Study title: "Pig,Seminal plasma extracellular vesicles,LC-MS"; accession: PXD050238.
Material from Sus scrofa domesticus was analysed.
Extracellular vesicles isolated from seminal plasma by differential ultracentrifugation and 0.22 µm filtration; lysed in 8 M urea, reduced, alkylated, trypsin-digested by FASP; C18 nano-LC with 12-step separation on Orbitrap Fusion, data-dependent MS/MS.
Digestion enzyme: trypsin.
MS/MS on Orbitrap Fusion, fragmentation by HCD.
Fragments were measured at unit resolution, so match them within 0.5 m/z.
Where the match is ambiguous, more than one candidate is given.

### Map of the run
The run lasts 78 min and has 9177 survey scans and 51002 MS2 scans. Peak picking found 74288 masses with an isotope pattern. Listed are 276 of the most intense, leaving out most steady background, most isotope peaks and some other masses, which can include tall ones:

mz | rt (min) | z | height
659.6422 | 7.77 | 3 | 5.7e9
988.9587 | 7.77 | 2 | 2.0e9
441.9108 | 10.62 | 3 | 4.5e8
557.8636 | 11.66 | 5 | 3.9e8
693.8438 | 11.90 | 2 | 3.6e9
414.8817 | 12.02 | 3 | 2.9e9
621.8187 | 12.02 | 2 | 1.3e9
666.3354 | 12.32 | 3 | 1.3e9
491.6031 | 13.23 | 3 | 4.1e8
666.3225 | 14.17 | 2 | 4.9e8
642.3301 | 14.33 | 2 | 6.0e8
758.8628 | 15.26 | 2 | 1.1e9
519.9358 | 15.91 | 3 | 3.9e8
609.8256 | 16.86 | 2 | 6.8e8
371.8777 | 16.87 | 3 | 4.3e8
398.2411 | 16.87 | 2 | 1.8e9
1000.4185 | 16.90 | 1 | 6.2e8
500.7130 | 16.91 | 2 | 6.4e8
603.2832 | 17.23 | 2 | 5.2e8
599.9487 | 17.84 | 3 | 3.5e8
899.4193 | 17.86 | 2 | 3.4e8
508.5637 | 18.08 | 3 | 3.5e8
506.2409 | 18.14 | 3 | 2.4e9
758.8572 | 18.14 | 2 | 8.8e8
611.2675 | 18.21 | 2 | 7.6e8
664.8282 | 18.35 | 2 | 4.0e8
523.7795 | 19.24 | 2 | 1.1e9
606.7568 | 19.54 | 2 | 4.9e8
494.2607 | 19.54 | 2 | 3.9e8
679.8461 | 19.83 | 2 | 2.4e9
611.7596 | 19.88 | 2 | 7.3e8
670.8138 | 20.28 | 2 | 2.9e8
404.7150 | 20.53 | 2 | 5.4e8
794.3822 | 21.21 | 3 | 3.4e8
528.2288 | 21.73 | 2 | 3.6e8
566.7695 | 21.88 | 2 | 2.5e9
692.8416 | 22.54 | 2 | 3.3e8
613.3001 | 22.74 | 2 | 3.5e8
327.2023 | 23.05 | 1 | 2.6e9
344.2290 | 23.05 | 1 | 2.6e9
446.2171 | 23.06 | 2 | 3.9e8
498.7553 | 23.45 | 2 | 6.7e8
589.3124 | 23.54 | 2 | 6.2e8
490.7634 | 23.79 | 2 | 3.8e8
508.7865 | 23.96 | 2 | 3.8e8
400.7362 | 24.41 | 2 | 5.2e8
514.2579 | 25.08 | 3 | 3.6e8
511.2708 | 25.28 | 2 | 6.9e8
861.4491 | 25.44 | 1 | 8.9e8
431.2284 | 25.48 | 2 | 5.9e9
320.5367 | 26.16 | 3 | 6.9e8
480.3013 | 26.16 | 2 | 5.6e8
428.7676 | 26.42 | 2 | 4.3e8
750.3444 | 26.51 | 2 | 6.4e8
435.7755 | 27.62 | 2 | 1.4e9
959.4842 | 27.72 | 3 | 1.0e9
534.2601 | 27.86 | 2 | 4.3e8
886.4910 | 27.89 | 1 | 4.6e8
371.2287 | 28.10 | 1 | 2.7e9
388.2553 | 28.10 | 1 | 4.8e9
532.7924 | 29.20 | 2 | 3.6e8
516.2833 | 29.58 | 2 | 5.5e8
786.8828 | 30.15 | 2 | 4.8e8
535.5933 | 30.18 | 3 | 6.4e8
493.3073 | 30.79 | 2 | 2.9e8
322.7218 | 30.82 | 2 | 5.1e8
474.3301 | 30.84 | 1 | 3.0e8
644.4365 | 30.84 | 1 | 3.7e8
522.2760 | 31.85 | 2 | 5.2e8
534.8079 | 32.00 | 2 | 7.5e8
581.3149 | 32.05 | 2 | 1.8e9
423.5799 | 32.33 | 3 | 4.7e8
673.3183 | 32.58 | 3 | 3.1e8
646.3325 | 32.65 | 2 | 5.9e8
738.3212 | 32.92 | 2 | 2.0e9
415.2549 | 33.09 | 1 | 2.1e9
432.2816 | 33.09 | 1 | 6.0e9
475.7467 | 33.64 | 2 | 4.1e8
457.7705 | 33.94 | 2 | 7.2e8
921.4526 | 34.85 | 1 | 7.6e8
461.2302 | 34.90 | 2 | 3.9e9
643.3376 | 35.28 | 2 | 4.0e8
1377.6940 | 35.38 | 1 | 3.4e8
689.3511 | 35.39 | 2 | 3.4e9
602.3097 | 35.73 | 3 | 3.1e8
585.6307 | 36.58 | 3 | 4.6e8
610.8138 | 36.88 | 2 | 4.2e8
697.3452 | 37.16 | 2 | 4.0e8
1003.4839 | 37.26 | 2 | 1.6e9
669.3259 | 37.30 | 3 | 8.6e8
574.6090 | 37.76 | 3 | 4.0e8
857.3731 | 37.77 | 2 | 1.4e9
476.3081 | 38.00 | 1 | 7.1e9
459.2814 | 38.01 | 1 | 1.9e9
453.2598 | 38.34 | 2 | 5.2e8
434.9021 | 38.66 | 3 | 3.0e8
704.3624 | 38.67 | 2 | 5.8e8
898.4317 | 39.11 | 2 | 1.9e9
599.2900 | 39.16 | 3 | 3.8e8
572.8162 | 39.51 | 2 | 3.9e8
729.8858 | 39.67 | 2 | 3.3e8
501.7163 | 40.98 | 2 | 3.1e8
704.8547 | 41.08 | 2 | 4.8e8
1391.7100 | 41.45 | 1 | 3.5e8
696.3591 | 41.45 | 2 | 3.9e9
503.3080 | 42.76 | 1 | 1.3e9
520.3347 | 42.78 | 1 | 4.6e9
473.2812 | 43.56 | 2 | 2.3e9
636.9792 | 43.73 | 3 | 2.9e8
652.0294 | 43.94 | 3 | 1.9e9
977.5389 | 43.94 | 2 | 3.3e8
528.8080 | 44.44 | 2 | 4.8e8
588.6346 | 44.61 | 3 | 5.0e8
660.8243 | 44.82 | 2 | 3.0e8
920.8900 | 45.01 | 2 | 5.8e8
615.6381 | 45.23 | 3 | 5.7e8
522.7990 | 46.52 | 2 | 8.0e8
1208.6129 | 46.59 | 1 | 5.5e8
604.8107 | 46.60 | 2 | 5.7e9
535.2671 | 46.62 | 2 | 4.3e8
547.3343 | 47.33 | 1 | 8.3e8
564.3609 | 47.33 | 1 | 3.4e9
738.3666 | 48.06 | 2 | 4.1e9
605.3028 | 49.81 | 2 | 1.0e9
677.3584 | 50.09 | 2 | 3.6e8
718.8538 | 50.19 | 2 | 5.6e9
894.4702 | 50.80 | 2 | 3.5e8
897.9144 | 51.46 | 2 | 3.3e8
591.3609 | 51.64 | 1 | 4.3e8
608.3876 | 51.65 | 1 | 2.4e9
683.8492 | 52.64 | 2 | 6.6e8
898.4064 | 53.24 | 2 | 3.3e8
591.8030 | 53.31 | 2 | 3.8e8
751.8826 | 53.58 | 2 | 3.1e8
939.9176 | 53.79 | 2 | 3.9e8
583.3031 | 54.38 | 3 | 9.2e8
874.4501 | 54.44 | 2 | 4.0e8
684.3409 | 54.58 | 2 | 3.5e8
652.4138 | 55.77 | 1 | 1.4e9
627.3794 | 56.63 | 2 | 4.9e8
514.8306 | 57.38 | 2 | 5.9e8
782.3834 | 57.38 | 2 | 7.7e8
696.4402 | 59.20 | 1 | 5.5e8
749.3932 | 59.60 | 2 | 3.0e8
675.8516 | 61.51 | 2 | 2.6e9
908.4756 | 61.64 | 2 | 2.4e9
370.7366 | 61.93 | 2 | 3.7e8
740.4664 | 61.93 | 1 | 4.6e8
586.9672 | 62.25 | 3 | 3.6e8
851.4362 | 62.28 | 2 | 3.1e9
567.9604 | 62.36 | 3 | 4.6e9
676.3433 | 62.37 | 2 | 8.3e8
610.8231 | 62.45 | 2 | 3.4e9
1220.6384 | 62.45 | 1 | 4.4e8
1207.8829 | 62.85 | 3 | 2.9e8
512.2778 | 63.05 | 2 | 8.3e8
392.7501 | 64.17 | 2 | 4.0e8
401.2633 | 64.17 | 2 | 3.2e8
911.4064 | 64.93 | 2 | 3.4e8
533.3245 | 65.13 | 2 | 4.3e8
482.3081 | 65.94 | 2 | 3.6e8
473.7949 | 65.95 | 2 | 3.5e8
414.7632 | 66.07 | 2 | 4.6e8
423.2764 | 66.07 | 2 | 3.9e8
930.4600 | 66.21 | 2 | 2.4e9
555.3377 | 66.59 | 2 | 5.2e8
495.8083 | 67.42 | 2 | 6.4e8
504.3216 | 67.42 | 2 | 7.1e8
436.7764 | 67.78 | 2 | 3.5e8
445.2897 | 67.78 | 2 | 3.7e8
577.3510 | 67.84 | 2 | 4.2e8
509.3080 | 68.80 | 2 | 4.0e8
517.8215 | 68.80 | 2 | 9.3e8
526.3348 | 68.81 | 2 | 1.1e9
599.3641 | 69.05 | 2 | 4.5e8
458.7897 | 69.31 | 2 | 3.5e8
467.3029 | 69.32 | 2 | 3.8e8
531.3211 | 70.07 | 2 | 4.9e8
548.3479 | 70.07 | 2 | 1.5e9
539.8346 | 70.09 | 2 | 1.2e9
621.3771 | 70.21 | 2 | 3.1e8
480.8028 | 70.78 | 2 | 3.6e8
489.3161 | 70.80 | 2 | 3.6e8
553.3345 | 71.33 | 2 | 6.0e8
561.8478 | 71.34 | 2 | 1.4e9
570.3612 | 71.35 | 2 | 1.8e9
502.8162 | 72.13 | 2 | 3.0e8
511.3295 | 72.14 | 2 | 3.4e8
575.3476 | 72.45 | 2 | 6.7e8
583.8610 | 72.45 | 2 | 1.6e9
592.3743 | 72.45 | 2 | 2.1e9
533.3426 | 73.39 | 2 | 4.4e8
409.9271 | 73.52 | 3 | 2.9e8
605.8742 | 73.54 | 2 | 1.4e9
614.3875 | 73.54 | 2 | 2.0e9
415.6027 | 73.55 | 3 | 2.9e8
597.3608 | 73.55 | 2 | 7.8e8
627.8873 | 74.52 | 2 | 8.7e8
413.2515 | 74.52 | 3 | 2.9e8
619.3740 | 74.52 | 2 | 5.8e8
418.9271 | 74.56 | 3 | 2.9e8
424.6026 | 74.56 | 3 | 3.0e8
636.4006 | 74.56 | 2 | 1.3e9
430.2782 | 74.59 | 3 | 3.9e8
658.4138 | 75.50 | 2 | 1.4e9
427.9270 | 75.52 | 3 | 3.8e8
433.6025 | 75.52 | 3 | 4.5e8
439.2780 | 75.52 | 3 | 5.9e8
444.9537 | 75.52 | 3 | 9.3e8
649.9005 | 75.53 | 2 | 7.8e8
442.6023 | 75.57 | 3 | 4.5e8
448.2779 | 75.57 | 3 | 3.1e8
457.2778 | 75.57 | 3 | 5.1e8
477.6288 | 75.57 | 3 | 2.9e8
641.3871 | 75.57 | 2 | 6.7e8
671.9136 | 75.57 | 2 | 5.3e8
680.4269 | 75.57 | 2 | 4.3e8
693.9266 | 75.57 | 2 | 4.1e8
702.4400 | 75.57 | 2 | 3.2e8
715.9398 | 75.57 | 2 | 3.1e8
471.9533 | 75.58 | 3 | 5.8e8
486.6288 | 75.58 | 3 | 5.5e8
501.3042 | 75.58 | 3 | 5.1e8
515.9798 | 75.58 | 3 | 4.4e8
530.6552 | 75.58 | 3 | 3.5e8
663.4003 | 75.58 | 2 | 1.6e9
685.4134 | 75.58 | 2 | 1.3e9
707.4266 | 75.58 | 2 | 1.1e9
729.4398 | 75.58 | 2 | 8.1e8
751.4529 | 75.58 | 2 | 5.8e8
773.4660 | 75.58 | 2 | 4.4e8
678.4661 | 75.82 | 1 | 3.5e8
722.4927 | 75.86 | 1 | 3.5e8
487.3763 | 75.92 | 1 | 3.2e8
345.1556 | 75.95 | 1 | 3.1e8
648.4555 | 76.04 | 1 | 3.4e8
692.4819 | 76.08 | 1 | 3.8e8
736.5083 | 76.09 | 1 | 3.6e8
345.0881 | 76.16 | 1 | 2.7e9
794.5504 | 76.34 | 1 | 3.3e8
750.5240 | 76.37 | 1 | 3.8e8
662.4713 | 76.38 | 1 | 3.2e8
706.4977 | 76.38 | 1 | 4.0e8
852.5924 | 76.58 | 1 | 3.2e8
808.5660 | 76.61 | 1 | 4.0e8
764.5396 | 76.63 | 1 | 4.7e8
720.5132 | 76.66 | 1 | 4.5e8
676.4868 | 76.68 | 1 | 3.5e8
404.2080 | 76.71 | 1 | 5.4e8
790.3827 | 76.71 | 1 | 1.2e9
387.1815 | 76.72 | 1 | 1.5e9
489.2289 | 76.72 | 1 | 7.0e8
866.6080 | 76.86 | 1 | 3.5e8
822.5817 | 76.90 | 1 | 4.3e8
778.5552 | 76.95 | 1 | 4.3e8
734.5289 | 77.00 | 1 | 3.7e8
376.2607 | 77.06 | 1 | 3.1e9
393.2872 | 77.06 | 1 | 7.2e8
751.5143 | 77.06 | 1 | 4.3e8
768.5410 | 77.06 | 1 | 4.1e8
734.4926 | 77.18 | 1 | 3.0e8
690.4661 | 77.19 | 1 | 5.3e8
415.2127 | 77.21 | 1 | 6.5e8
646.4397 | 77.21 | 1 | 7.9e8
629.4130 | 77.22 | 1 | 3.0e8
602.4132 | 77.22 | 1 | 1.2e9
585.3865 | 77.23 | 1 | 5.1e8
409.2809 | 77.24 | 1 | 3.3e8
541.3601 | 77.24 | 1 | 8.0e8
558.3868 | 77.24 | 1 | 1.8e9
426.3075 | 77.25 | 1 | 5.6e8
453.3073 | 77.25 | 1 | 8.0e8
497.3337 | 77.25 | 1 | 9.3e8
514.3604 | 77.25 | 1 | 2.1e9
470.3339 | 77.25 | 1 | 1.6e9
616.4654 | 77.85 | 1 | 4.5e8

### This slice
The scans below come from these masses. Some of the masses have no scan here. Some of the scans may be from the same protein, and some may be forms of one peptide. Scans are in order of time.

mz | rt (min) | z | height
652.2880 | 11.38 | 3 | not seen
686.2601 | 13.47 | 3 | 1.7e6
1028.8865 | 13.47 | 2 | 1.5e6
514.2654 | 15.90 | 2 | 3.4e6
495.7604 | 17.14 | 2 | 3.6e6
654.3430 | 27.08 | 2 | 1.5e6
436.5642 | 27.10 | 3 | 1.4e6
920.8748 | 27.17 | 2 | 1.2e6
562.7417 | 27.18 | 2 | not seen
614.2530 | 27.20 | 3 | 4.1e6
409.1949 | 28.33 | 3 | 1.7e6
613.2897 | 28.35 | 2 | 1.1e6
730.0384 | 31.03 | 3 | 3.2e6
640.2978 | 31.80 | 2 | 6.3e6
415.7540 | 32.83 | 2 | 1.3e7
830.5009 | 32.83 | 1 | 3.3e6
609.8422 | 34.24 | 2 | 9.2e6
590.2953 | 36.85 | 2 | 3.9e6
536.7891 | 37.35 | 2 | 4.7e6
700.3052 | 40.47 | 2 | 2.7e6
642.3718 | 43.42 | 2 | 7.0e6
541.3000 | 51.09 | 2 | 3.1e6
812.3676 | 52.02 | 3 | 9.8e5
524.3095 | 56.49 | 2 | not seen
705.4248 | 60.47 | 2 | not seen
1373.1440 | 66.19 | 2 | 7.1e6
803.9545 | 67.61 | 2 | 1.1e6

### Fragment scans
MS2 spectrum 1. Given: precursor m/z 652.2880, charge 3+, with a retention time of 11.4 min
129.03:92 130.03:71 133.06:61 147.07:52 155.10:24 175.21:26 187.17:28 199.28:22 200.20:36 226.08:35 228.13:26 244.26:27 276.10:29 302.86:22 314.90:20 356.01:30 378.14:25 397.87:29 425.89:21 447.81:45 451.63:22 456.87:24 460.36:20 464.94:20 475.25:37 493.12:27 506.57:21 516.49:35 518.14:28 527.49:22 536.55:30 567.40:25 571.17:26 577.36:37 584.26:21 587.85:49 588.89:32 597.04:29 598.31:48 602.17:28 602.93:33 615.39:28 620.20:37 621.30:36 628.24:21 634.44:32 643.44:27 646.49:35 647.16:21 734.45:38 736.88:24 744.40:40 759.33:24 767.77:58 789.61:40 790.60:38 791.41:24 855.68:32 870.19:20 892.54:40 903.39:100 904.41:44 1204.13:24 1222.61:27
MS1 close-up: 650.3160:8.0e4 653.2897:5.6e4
Suggested sequence: NLREDC(+57.02)DC(+57.02)GTLKDC(+57.02)AK 0.99
Fragment matches: 147.07 y1, 378.14 y3, 493.12 y4, 621.30 y5, 734.45 y6, 892.54 y8, 584.26 y10 2+, 228.13 b2, 628.24 b5, 314.90 b5 2+, 903.39 b7, 789.61 b13 2+, 129.03 y1-H2O, 200.20 a2 or y2-H2O, 646.49 prec-H2O 3+, 904.41 b7 M+1

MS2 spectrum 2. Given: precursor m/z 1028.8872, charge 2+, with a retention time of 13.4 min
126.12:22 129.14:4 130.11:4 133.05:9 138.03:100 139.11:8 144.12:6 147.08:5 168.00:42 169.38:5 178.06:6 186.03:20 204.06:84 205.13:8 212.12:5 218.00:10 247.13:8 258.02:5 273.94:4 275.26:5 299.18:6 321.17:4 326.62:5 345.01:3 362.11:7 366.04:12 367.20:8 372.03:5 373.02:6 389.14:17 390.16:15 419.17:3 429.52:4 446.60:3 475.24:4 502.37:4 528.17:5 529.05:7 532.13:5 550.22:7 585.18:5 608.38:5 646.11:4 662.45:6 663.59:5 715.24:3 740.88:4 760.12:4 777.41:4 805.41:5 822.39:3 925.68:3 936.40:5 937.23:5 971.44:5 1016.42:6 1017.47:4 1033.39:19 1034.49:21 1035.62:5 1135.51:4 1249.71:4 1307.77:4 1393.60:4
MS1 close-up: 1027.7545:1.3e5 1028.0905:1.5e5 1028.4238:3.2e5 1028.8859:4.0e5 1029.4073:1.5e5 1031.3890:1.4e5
Suggested sequence: DGGC(+57.02)C(+57.02)GGSGDTPNC(+57.02)C(+57.02)LNQK 0.99
Fragment matches: 147.08 y1, 275.26 y2, 389.14 y3, 502.37 y4, 662.45 y5, 822.39 y6, 936.40 y7, 1033.39 y8, 1249.71 y10, 1393.60 y12, 971.44 y18 2+, 550.22 b5, 129.14 y1-H2O, 130.11 y1-NH3, 805.41 y6-NH3, 1016.42 y8-NH3, 212.12 b3-H2O, 532.13 b5-H2O, 646.11 b7-H2O, 362.11 a4, 1017.47 y8-NH3 M+1

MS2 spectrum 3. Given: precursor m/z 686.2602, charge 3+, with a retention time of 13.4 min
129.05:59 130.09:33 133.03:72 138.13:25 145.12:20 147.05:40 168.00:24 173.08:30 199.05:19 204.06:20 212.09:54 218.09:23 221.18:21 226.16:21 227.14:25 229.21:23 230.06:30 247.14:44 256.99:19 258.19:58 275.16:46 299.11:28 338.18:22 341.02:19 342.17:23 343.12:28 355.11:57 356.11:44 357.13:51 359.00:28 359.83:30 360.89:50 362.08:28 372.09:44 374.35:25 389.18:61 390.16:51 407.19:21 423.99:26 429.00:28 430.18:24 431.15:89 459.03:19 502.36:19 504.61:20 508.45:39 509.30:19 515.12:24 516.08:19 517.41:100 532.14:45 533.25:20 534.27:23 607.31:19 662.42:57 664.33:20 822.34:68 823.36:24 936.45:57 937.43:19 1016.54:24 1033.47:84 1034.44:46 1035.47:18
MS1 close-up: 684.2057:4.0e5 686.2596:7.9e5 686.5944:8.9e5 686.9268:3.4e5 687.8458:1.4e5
The same neutral mass as scan 2, at another charge and at about the same time. The peaks in common include scan 2's y1, y2, y3, y4, y5, y6, y7 and y8.
Suggested sequence: DGGC(+57.02)C(+57.02)GGSGDTPNC(+57.02)C(+57.02)LNQK 0.99
Fragment matches: 147.05 y1, 275.16 y2, 138.13 y2 2+, 389.18 y3, 502.36 y4, 662.42 y5, 822.34 y6, 936.45 y7, 1033.47 y8, 517.41 y8 2+, 173.08 b2, 230.06 b3, 607.31 b6, 664.33 b7, 212.09 b3-H2O, 532.14 b5-H2O, 145.12 a2, 533.25 b5-H2O M+1, 823.36 y6 M+1, 937.43 y7 M+1, 1034.44 y8 M+1

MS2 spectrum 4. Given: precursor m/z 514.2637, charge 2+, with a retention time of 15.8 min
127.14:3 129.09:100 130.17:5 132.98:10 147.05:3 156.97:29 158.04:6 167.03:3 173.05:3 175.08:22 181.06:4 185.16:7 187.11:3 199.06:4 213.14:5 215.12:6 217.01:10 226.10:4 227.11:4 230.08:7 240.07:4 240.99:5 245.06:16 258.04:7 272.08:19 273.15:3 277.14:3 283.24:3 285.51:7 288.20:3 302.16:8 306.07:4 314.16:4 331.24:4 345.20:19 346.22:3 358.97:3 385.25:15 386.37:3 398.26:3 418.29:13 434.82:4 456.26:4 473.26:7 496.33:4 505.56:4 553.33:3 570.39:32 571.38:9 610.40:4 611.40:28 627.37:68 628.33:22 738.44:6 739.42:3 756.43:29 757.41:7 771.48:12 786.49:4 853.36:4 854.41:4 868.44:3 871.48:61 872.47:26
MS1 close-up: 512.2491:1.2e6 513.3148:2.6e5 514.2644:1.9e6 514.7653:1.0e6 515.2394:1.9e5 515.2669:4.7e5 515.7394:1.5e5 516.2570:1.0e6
Suggested sequence: GVDEGPQGLR 0.99
Fragment matches: 175.08 y1, 288.20 y2, 345.20 y3, 473.26 y4, 570.39 y5, 627.37 y6, 314.16 y6 2+, 756.43 y7, 871.48 y8, 156.97 b2, 272.08 b3, 456.26 y4-NH3, 553.33 y5-NH3, 610.40 y6-NH3, 738.44 y7-H2O, 854.41 y8-NH3, 129.09 a2, 571.38 y5 M+1, 628.33 y6 M+1, 757.41 y7 M+1, 872.47 y8 M+1

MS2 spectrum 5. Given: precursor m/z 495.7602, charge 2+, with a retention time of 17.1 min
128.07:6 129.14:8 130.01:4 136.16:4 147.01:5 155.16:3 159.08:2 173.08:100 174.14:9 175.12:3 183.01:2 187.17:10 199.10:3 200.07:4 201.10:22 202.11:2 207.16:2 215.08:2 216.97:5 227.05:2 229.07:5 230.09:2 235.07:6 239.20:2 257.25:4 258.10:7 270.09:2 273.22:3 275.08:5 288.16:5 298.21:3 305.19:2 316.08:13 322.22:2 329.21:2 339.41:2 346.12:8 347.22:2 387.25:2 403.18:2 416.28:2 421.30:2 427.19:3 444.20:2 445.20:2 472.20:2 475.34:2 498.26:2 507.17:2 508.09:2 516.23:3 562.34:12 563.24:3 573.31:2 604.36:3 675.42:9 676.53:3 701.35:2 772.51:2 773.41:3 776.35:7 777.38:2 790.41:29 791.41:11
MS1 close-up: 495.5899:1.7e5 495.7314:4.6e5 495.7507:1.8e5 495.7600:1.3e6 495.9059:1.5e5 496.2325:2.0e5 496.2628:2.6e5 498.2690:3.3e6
Suggested sequence: SIDISEAQK 0.99
Fragment matches: 147.01 y1, 275.08 y2, 346.12 y3, 562.34 y5, 675.42 y6, 790.41 y7, 201.10 b2, 316.08 b3, 516.23 b5, 129.14 y1-H2O, 258.10 y2-NH3, 773.41 y7-NH3, 183.01 b2-H2O, 298.21 b3-H2O, 173.08 a2, 288.16 a3, 563.24 y5 M+1, 676.53 y6 M+1, 791.41 y7 M+1

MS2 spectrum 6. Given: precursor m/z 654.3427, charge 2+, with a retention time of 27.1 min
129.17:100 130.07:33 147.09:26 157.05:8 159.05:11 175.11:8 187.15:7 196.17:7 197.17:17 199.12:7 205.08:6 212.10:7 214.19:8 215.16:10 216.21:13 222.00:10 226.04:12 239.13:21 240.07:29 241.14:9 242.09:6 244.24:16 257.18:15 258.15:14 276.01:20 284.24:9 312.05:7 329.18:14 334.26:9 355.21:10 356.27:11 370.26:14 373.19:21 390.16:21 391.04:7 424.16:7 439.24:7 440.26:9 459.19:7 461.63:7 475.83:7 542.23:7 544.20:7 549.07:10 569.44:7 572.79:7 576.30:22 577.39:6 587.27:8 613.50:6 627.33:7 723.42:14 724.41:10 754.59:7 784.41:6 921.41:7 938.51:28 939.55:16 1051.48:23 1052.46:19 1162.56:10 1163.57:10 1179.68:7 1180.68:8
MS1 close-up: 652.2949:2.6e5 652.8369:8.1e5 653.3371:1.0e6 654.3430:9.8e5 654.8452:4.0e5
Suggested sequence: KQLSQFWNEK 0.99
Fragment matches: 147.09 y1, 276.01 y2, 390.16 y3, 576.30 y4, 723.42 y5, 938.51 y7, 1051.48 y8, 1179.68 y9, 257.18 b2, 370.26 b3, 129.17 y1-H2O, 373.19 y3-NH3, 921.41 y7-NH3, 1162.56 y9-NH3, 239.13 b2-H2O, 240.07 b2-NH3, 439.24 b4-H2O, 440.26 b4-NH3, 159.05 imm(W), 391.04 y3 M+1, 577.39 y4 M+1, 939.55 y7 M+1, 1052.46 y8 M+1

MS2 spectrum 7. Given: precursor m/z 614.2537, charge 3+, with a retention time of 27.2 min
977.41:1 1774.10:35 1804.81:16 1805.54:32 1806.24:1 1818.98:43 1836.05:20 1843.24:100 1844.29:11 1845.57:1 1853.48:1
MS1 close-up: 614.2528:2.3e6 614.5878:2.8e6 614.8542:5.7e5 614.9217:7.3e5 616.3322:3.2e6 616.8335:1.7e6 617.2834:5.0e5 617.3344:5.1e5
Suggested sequence: C(+57.02)WDEC(+57.02)LESSQYHAR 0.60
Fragment matches: 977.41 y8

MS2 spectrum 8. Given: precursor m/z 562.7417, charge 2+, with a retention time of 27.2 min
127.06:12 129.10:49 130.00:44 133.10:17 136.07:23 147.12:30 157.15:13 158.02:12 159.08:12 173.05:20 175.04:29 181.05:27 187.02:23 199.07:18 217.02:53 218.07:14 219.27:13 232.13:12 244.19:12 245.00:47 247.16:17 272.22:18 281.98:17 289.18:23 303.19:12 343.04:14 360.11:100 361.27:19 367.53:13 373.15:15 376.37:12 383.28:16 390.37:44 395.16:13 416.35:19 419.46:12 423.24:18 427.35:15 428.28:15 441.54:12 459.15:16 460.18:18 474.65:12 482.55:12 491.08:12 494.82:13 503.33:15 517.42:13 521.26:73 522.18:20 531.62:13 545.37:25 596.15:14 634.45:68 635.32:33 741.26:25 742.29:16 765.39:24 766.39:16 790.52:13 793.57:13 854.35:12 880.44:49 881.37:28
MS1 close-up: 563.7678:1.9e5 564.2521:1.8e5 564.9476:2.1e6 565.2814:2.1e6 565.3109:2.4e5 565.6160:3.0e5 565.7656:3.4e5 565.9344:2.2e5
Suggested sequence: DEDMLMTGGR 0.99
Fragment matches: 175.04 y1, 232.13 y2, 289.18 y3, 390.37 y4, 521.26 y5, 634.45 y6, 765.39 y7, 383.28 y7 2+, 880.44 y8, 245.00 b2, 360.11 b3, 491.08 b4, 157.15 y1-H2O, 217.02 a2, 361.27 b3 M+1, 522.18 y5 M+1, 635.32 y6 M+1, 766.39 y7 M+1, 881.37 y8 M+1

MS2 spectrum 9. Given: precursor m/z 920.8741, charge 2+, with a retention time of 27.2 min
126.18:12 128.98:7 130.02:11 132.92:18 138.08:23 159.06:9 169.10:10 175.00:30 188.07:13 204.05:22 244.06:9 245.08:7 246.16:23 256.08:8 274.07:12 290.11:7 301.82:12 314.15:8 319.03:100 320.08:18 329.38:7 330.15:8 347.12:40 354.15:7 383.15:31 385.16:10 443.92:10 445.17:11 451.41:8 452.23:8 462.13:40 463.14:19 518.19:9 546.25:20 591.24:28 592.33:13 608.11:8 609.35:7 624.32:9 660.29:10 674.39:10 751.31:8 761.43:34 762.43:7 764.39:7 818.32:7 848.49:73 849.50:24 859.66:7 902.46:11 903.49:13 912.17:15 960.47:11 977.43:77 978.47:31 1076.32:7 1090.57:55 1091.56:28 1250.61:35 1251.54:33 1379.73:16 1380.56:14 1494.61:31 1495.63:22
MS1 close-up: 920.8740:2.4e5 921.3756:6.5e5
Suggested sequence: C(+57.02)WDEC(+57.02)LESSQYHAR 0.99
Fragment matches: 175.00 y1, 246.16 y2, 383.15 y3, 546.25 y4, 674.39 y5, 761.43 y6, 848.49 y7, 977.43 y8, 1090.57 y9, 1250.61 y10, 1379.73 y11, 1494.61 y12, 347.12 b2, 462.13 b3, 591.24 b4, 751.31 b5, 960.47 y8-NH3, 330.15 b2-NH3, 445.17 b3-NH3, 132.92 a1, 319.03 a2, 912.17 prec-H2O 2+, 159.06 imm(W), 592.33 b4 M+1, 762.43 y6 M+1, 849.50 y7 M+1, 978.47 y8 M+1, 1091.56 y9 M+1, 1251.54 y10 M+1, 1380.56 y11 M+1, 1495.63 y12 M+1

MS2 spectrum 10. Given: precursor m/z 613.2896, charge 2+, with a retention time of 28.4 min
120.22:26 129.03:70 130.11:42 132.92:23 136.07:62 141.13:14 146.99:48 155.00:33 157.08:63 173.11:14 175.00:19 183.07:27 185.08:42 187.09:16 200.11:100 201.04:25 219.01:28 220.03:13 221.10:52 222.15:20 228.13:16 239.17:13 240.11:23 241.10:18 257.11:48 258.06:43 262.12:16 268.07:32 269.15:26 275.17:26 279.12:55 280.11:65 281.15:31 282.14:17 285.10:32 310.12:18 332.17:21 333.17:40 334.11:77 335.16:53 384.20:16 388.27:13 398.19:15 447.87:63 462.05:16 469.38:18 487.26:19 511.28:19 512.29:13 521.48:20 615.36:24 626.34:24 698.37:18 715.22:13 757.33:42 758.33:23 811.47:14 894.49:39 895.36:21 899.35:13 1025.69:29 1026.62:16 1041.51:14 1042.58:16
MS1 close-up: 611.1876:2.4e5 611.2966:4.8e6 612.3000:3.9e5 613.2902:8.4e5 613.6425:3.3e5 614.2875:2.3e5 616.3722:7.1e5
Suggested sequence: ALFHMDNSYK 0.99
Fragment matches: 146.99 y1, 310.12 y2, 511.28 y4, 626.34 y5, 757.33 y6, 894.49 y7, 447.87 y7 2+, 1041.51 y8, 521.48 y8 2+, 185.08 b2, 332.17 b3, 469.38 b4, 715.22 b6, 129.03 y1-H2O, 811.47 b7-H2O, 899.35 b8-NH3, 157.08 a2, 120.22 imm(F), 136.07 imm(Y), 758.33 y6 M+1, 895.36 y7 M+1

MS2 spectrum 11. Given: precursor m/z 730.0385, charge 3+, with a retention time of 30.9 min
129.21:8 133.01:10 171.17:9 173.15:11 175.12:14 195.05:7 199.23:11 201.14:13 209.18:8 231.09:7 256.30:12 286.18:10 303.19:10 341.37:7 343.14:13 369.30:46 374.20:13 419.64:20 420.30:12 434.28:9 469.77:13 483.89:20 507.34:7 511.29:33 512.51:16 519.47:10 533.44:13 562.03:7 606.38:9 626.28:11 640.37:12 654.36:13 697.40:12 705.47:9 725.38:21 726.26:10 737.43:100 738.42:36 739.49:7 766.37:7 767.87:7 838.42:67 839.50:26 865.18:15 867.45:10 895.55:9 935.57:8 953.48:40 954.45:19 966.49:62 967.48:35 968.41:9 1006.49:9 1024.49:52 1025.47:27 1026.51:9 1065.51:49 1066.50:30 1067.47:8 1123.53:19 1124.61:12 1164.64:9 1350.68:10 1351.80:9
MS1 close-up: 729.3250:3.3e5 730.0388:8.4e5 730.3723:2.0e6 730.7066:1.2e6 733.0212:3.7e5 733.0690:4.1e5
Suggested sequence: VTC(+57.02)VGHAIGAVVADTPEHAQR 0.99
Fragment matches: 175.12 y1, 303.19 y2, 374.20 y3, 511.29 y4, 256.30 y4 2+, 640.37 y5, 737.43 y6, 369.30 y6 2+, 953.48 y8, 1024.49 y9, 1123.53 y10, 767.87 y15 2+, 865.18 y17 2+, 201.14 b2, 654.36 b6, 725.38 b7, 895.55 b9, 966.49 b10, 483.89 b10 2+, 1065.51 b11, 533.44 b11 2+, 1164.64 b12, 286.18 y2-NH3, 935.57 y8-H2O, 1006.49 y9-H2O, 343.14 b3-H2O, 173.15 a2, 626.28 a6, 867.45 a9, 419.64 b8 2+ or y7 2+, 697.40 y20 3+ or a7, 838.42 y7 or b8, 1350.68 y13 or b14, 726.26 b7 M+1, 738.42 y6 M+1, 954.45 y8 M+1, 967.48 b10 M+1, 1025.47 y9 M+1, 1066.50 b11 M+1, 1124.61 y10 M+1

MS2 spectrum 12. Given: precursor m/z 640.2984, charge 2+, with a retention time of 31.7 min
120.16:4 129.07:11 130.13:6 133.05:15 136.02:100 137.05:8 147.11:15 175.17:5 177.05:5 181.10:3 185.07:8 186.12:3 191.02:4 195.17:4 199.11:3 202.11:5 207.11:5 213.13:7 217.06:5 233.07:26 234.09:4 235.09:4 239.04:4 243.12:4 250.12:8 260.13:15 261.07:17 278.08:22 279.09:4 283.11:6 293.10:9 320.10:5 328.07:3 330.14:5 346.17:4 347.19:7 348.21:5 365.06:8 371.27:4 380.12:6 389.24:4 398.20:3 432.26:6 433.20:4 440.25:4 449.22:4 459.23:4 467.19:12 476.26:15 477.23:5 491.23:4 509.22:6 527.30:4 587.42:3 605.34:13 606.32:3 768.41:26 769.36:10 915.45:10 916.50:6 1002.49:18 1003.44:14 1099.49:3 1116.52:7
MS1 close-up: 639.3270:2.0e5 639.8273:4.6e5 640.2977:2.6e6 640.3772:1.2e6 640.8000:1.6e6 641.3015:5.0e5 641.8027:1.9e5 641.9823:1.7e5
Suggested sequence: YNSFYESELK 0.99
Fragment matches: 147.11 y1, 389.24 y3, 476.26 y4, 605.34 y5, 768.41 y6, 915.45 y7, 1002.49 y8, 278.08 b2, 365.06 b3, 129.07 y1-H2O, 243.12 y2-NH3, 371.27 y3-H2O, 459.23 y4-NH3, 1099.49 y9-NH3, 261.07 b2-NH3, 347.19 b3-H2O, 250.12 a2, 260.13 b2-H2O or y2, 120.16 imm(F), 477.23 y4 M+1, 606.32 y5 M+1, 769.36 y6 M+1, 916.50 y7 M+1, 1003.44 y8 M+1

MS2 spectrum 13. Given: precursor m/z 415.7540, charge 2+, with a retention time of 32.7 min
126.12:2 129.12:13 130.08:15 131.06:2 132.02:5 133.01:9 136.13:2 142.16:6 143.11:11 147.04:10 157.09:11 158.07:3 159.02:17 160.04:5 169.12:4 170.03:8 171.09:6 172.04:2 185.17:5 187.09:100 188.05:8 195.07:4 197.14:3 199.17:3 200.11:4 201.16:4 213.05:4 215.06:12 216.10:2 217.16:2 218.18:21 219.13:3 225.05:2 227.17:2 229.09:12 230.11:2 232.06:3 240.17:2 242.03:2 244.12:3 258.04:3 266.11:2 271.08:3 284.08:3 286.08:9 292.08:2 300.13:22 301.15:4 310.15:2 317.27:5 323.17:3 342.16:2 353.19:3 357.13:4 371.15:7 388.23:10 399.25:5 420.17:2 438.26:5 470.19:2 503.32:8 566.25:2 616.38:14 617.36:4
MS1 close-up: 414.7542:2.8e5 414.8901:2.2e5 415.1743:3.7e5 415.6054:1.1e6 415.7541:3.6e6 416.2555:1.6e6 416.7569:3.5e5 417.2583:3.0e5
Suggested sequence: TLLDAVAK 0.99
Fragment matches: 147.04 y1, 218.18 y2, 317.27 y3, 388.23 y4, 503.32 y5, 616.38 y6, 215.06 b2, 129.12 y1-H2O, 130.08 y1-NH3, 200.11 y2-H2O, 197.14 b2-H2O, 187.09 a2, 300.13 a3 or y3-NH3, 617.36 y6 M+1

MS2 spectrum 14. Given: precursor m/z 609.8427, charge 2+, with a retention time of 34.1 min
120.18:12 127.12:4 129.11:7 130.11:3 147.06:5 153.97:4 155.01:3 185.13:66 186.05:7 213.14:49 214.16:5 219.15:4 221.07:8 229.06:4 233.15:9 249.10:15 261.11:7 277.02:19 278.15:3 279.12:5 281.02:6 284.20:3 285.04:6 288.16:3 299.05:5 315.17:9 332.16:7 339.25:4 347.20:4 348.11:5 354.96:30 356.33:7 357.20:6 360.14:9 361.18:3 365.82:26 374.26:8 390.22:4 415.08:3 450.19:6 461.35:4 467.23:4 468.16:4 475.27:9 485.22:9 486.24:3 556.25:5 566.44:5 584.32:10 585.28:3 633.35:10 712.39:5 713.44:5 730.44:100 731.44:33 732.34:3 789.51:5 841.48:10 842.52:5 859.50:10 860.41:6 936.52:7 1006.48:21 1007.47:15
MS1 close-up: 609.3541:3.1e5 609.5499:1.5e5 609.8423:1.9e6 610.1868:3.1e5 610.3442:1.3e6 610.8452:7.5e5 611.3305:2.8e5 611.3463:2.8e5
Suggested sequence: VLFEPGTTQVK 0.99
Fragment matches: 147.06 y1, 374.26 y3, 475.27 y4, 633.35 y6, 730.44 y7, 365.82 y7 2+, 859.50 y8, 1006.48 y9, 213.14 b2, 360.14 b3, 129.11 y1-H2O, 229.06 y2-NH3, 712.39 y7-H2O, 713.44 y7-NH3, 841.48 y8-H2O, 185.13 a2, 332.16 a3, 461.35 a4, 120.18 imm(F), 361.18 b3 M+1, 731.44 y7 M+1, 842.52 y8-H2O M+1, 860.41 y8 M+1, 1007.47 y9 M+1

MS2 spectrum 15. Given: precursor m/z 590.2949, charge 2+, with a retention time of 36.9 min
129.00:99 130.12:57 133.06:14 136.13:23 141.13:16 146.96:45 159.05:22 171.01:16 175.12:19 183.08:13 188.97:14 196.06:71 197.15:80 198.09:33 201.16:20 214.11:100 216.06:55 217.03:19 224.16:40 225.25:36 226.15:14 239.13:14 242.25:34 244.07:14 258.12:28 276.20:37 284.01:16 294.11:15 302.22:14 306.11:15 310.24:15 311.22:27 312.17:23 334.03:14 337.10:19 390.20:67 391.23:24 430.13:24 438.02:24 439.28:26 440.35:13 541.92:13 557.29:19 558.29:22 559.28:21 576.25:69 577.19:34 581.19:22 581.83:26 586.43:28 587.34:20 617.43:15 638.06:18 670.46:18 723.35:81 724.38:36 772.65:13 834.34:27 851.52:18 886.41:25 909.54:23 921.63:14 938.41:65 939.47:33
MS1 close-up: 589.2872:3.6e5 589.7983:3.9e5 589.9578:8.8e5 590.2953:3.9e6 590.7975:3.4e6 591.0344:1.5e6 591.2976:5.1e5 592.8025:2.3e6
Compared with scan 6, this peptide measures about 128.10 Da lighter. The peaks in common include scan 6's y1, y2, y3, y4, y5 and y7. Moved by the same mass: that scan's b3 to 242.25 (b2 here).
Suggested sequence: QLSQFWNEK 0.99
Fragment matches: 146.96 y1, 276.20 y2, 390.20 y3, 576.25 y4, 723.35 y5, 851.52 y6, 938.41 y7, 242.25 b2, 129.00 y1-H2O, 258.12 y2-H2O, 558.29 y4-H2O, 834.34 y6-NH3, 224.16 b2-H2O, 311.22 b3-H2O, 439.28 b4-H2O, 886.41 b7-H2O, 214.11 a2, 581.19 prec-H2O 2+, 159.05 imm(W), 391.23 y3 M+1, 577.19 y4 M+1, 724.38 y5 M+1, 939.47 y7 M+1

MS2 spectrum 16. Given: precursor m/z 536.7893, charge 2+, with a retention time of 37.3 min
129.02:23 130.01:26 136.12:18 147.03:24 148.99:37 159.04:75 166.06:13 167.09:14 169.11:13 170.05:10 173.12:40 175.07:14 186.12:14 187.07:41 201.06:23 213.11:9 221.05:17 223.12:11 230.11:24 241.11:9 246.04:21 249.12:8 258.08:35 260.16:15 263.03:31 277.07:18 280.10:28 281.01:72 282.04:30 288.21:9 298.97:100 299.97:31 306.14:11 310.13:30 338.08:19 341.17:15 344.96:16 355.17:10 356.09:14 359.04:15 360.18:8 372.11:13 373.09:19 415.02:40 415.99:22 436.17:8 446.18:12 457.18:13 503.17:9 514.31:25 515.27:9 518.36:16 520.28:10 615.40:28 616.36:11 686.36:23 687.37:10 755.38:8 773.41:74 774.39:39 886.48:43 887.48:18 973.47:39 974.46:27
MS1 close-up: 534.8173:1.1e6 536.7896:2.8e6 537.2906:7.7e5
Suggested sequence: VSLSATGFYK 0.99
Fragment matches: 147.03 y1, 310.13 y2, 457.18 y3, 514.31 y4, 615.40 y5, 686.36 y6, 773.41 y7, 886.48 y8, 973.47 y9, 187.07 b2, 129.02 y1-H2O, 130.01 y1-NH3, 755.38 y7-H2O, 169.11 b2-H2O, 159.04 a2, 136.12 imm(Y), 515.27 y4 M+1, 687.37 y6 M+1, 774.39 y7 M+1, 887.48 y8 M+1, 974.46 y9 M+1

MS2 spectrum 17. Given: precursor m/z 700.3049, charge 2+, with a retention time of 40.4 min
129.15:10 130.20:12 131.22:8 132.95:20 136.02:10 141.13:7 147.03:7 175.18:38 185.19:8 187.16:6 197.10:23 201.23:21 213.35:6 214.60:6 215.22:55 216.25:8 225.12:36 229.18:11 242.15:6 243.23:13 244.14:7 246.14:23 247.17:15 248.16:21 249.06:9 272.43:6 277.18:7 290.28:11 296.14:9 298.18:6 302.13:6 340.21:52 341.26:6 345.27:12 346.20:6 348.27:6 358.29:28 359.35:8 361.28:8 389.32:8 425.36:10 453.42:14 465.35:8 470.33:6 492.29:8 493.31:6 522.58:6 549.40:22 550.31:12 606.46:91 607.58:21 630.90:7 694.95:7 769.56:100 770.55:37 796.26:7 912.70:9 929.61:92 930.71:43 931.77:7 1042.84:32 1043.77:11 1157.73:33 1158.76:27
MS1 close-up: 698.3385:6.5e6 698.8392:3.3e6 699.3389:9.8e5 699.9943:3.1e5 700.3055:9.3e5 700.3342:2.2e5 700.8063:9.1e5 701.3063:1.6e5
Suggested sequence: ELDLC(+57.02)YGGMADR 0.99
Fragment matches: 175.18 y1, 290.28 y2, 361.28 y3, 492.29 y4, 549.40 y5, 606.46 y6, 769.56 y7, 929.61 y8, 465.35 y8 2+, 1042.84 y9, 1157.73 y10, 243.23 b2, 358.29 b3, 272.43 y2-H2O, 225.12 b2-H2O, 340.21 b3-H2O, 453.42 b4-H2O, 215.22 a2, 136.02 imm(Y), 359.35 b3 M+1, 607.58 y6 M+1, 770.55 y7 M+1, 930.71 y8 M+1, 1043.77 y9 M+1, 1158.76 y10 M+1

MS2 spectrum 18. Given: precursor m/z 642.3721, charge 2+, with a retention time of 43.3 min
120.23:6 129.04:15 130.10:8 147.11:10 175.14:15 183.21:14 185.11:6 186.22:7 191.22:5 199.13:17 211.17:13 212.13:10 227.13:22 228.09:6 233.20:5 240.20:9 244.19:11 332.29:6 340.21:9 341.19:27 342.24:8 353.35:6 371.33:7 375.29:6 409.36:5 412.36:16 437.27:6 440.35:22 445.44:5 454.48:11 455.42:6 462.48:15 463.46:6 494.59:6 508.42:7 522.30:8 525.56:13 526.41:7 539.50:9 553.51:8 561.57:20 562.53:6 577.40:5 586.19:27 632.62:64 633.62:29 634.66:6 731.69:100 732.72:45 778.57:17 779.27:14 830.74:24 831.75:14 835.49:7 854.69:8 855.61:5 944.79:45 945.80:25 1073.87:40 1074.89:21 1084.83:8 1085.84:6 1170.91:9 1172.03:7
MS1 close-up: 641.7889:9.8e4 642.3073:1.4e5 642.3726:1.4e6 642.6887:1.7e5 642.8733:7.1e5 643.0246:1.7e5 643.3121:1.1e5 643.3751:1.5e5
Suggested sequence: LPENVVAVSSLR 0.99
Fragment matches: 462.48 y4, 561.57 y5, 632.62 y6, 731.69 y7, 830.74 y8, 944.79 y9, 1073.87 y10, 1170.91 y11, 586.19 y11 2+, 454.48 b4, 553.51 b5, 445.44 y4-NH3, 437.27 b4-NH3, 183.21 a2, 525.56 a5, 463.46 y4 M+1, 562.53 y5 M+1, 732.72 y7 M+1, 831.75 y8 M+1, 945.80 y9 M+1, 1074.89 y10 M+1, 1172.03 y11 M+1

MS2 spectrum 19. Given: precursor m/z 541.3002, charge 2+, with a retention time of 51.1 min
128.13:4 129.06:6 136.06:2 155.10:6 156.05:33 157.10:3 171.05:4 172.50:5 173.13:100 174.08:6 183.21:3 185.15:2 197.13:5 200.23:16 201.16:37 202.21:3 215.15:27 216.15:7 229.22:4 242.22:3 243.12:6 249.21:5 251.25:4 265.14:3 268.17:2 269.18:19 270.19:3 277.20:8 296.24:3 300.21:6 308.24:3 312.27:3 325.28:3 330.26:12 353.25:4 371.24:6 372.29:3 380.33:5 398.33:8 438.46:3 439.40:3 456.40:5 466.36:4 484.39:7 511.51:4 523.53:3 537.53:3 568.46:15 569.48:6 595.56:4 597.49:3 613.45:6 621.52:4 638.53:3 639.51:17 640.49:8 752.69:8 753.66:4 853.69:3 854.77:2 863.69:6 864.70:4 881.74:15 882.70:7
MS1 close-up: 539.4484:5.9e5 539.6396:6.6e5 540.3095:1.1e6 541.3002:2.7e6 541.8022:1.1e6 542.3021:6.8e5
Suggested sequence: TVELAGLELH 0.99
Fragment matches: 156.05 y1, 269.18 y2, 398.33 y3, 511.51 y4, 568.46 y5, 639.51 y6, 752.69 y7, 881.74 y8, 201.16 b2, 330.26 b3, 251.25 y2-H2O, 380.33 y3-H2O, 621.52 y6-H2O, 183.21 b2-H2O, 312.27 b3-H2O, 173.13 a2, 569.48 y5 M+1, 640.49 y6 M+1, 753.66 y7 M+1, 882.70 y8 M+1

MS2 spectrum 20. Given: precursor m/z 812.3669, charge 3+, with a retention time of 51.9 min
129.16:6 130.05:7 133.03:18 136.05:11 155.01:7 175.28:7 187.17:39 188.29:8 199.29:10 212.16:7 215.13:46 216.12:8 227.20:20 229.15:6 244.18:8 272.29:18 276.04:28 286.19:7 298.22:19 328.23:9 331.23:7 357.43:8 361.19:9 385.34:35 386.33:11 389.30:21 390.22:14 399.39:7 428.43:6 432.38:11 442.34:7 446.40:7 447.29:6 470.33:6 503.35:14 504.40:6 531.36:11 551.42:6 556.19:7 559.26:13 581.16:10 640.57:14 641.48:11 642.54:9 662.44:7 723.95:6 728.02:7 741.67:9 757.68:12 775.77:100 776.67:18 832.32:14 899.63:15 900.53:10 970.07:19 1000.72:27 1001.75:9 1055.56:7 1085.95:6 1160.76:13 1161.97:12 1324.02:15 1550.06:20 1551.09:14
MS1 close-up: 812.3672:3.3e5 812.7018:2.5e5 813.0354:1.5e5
Suggested sequence: DVLGIC(+57.02)DLPEYC(+57.02)TGTTHAC(+57.02)PR 0.99
Fragment matches: 175.28 y1, 272.29 y2, 432.38 y3, 503.35 y4, 640.57 y5, 741.67 y6, 899.63 y8, 1000.72 y9, 581.16 y10 2+, 662.44 y11 2+, 442.34 y11 3+, 1550.06 y13, 775.77 y13 2+, 832.32 y14 2+, 215.13 b2, 328.23 b3, 385.34 b4, 187.17 a2, 357.43 a4, 1160.76 y10 or y20 2+, 136.05 imm(Y), 386.33 b4 M+1, 900.53 y8 M+1, 1001.75 y9 M+1, 1551.09 y13 M+1

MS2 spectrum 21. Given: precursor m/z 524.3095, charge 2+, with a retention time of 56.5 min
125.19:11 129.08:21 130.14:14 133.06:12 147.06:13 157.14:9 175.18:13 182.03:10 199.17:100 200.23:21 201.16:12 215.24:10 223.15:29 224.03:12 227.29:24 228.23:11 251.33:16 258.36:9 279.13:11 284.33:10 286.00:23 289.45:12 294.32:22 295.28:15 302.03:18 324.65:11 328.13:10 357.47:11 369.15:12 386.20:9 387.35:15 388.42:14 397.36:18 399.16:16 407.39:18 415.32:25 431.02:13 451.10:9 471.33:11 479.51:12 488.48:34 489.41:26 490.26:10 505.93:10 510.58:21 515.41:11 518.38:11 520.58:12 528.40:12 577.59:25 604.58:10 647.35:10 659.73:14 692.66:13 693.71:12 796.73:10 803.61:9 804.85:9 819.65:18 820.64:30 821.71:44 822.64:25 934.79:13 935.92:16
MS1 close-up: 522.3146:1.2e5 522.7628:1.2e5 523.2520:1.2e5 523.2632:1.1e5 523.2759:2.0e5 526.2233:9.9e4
Suggested sequence: ILEN(+0.98)GLLFK 0.98
Fragment matches: 294.32 y2, 407.39 y3, 520.58 y4, 577.59 y5, 289.45 y5 2+, 692.66 y6, 821.71 y7, 934.79 y8, 227.29 b2, 471.33 b4, 528.40 b5, 199.17 a2, 515.41 prec-H2O 2+, 822.64 y7 M+1

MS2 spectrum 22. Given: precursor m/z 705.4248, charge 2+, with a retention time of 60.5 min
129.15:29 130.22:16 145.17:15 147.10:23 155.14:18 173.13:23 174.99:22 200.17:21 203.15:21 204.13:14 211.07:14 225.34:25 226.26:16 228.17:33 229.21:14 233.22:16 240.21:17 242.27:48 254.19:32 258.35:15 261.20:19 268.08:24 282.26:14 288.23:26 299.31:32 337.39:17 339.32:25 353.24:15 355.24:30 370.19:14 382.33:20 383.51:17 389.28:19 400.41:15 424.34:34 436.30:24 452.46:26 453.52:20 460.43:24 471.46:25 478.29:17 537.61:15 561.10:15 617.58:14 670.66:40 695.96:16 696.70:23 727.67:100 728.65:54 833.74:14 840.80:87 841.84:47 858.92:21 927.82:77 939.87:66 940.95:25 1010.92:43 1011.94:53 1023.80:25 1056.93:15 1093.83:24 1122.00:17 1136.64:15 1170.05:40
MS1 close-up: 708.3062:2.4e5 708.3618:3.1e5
Suggested sequence: ATVQAVLGPLALEK 0.99
Fragment matches: 460.43 y4, 670.66 y6, 727.67 y7, 840.80 y8, 939.87 y9, 1010.92 y10, 400.41 b4, 471.46 b5, 258.35 y2-H2O, 382.33 b4-H2O, 696.70 prec-H2O 2+, 728.65 y7 M+1, 841.84 y8 M+1, 940.95 y9 M+1

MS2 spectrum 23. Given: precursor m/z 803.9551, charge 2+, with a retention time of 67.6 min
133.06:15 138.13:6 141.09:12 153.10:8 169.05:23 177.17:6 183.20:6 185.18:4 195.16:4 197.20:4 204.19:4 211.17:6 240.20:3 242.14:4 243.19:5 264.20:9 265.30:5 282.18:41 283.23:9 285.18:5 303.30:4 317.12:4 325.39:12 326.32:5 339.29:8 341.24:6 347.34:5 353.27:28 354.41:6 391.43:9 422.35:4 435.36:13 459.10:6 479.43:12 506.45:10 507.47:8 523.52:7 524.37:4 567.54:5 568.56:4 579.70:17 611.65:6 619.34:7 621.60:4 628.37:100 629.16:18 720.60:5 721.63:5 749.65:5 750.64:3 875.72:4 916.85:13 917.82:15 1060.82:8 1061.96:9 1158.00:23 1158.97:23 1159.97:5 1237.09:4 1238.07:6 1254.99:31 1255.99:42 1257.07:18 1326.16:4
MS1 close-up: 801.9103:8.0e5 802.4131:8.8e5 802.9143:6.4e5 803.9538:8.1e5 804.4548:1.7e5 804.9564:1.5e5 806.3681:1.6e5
Suggested sequence: APLAPPGSPVVN(+0.98)ALFR 0.95
Fragment matches: 435.36 y3, 506.45 y4, 621.60 y5, 720.60 y6, 916.85 y8, 459.10 y8 2+, 1060.82 y10, 1158.00 y11, 579.70 y11 2+, 1254.99 y12, 169.05 b2, 282.18 b3, 353.27 b4, 264.20 b3-H2O, 141.09 a2, 325.39 a4, 422.35 a5, 354.41 b4 M+1

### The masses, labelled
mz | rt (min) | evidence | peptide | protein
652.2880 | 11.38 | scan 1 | NLREDC(+57.02)DC(+57.02)GTLKDC(+57.02)AK | Disintegrin and metalloproteinase domain-containing protein 20-like (A0A8D1LY39)
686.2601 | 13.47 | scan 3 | DGGC(+57.02)C(+57.02)GGSGDTPNC(+57.02)C(+57.02)LNQK | XDH
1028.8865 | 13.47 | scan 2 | DGGC(+57.02)C(+57.02)GGSGDTPNC(+57.02)C(+57.02)LNQK | XDH
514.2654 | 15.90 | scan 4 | GVDEGPQGLR | Glycerol-3-phosphate dehydrogenase [NAD(+)] (A0A8D0YWL6)
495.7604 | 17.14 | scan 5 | SIDISEAQK | XDH
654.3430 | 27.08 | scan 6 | KQLSQFWNEK | XDH
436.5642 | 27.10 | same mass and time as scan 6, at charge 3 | KQLSQFWNEK | XDH
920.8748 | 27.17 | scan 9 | C(+57.02)WDEC(+57.02)LESSQYHAR | XDH
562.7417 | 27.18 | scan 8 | DEDMLMTGGR | XDH
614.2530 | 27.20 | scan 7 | C(+57.02)WDEC(+57.02)LESSQYHAR (uncertain) | XDH, if the peptide is right
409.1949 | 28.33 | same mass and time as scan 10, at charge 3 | ALFHMDNSYK | XDH
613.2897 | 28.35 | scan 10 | ALFHMDNSYK | XDH
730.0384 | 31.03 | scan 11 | VTC(+57.02)VGHAIGAVVADTPEHAQR | XDH
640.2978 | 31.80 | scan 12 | YNSFYESELK | XDH
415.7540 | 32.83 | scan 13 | TLLDAVAK | XDH
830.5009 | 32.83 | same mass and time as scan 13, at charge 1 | TLLDAVAK | XDH
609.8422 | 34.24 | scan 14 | VLFEPGTTQVK | XDH
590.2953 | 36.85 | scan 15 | QLSQFWNEK | XDH
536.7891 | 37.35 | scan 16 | VSLSATGFYK | XDH
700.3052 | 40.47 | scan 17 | ELDLC(+57.02)YGGMADR | XDH
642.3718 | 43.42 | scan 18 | LPENVVAVSSLR | Glycerol-3-phosphate dehydrogenase [NAD(+)] (A0A8D0YWL6)
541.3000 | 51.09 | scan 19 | TVELAGLELH | SLC9B1
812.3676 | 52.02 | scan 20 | DVLGIC(+57.02)DLPEYC(+57.02)TGTTHAC(+57.02)PR | Disintegrin and metalloproteinase domain-containing protein 20-like (A0A8D1LY39)
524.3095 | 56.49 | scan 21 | ILEN(+0.98)GLLFK | Glycerol-3-phosphate dehydrogenase [NAD(+)] (A0A8D0YWL6)
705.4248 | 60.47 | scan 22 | ATVQAVLGPLALEK | SLC9B1
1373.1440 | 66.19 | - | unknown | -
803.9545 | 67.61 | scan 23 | APLAPPGSPVVN(+0.98)ALFR | ISYNA1

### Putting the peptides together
- Scans 1 and 20: 2 peptides of Disintegrin and metalloproteinase domain-containing protein 20-like (A0A8D1LY39). These scans cover residues 422-437 and 473-493 of its 741 residues.
- Scans 2, 3, 5, 6, 8, 9, 10, 11, 12, 13, 14, 15, 16 and 17: 13 peptides of Xanthine dehydrogenase/oxidase (XDH, F1S3Y7). These scans cover residues 168-186, 314-321, 443-465, 475-484, 623-631, 664-684, 708-717, 834-843, 885-894, 971-984 and 1129-1138 of its 1336 residues. Scan 7 may belong here too.
- Scans 4, 18 and 21: 3 peptides of Glycerol-3-phosphate dehydrogenase [NAD(+)] (A0A8D0YWL6). These scans cover residues 67-78, 119-128 and 168-176 of its 347 residues.
- Scans 19 and 22: 2 peptides of Solute carrier family 9 member B1 (SLC9B1, F1S110). These scans cover residues 440-453 and 503-512 of its 512 residues.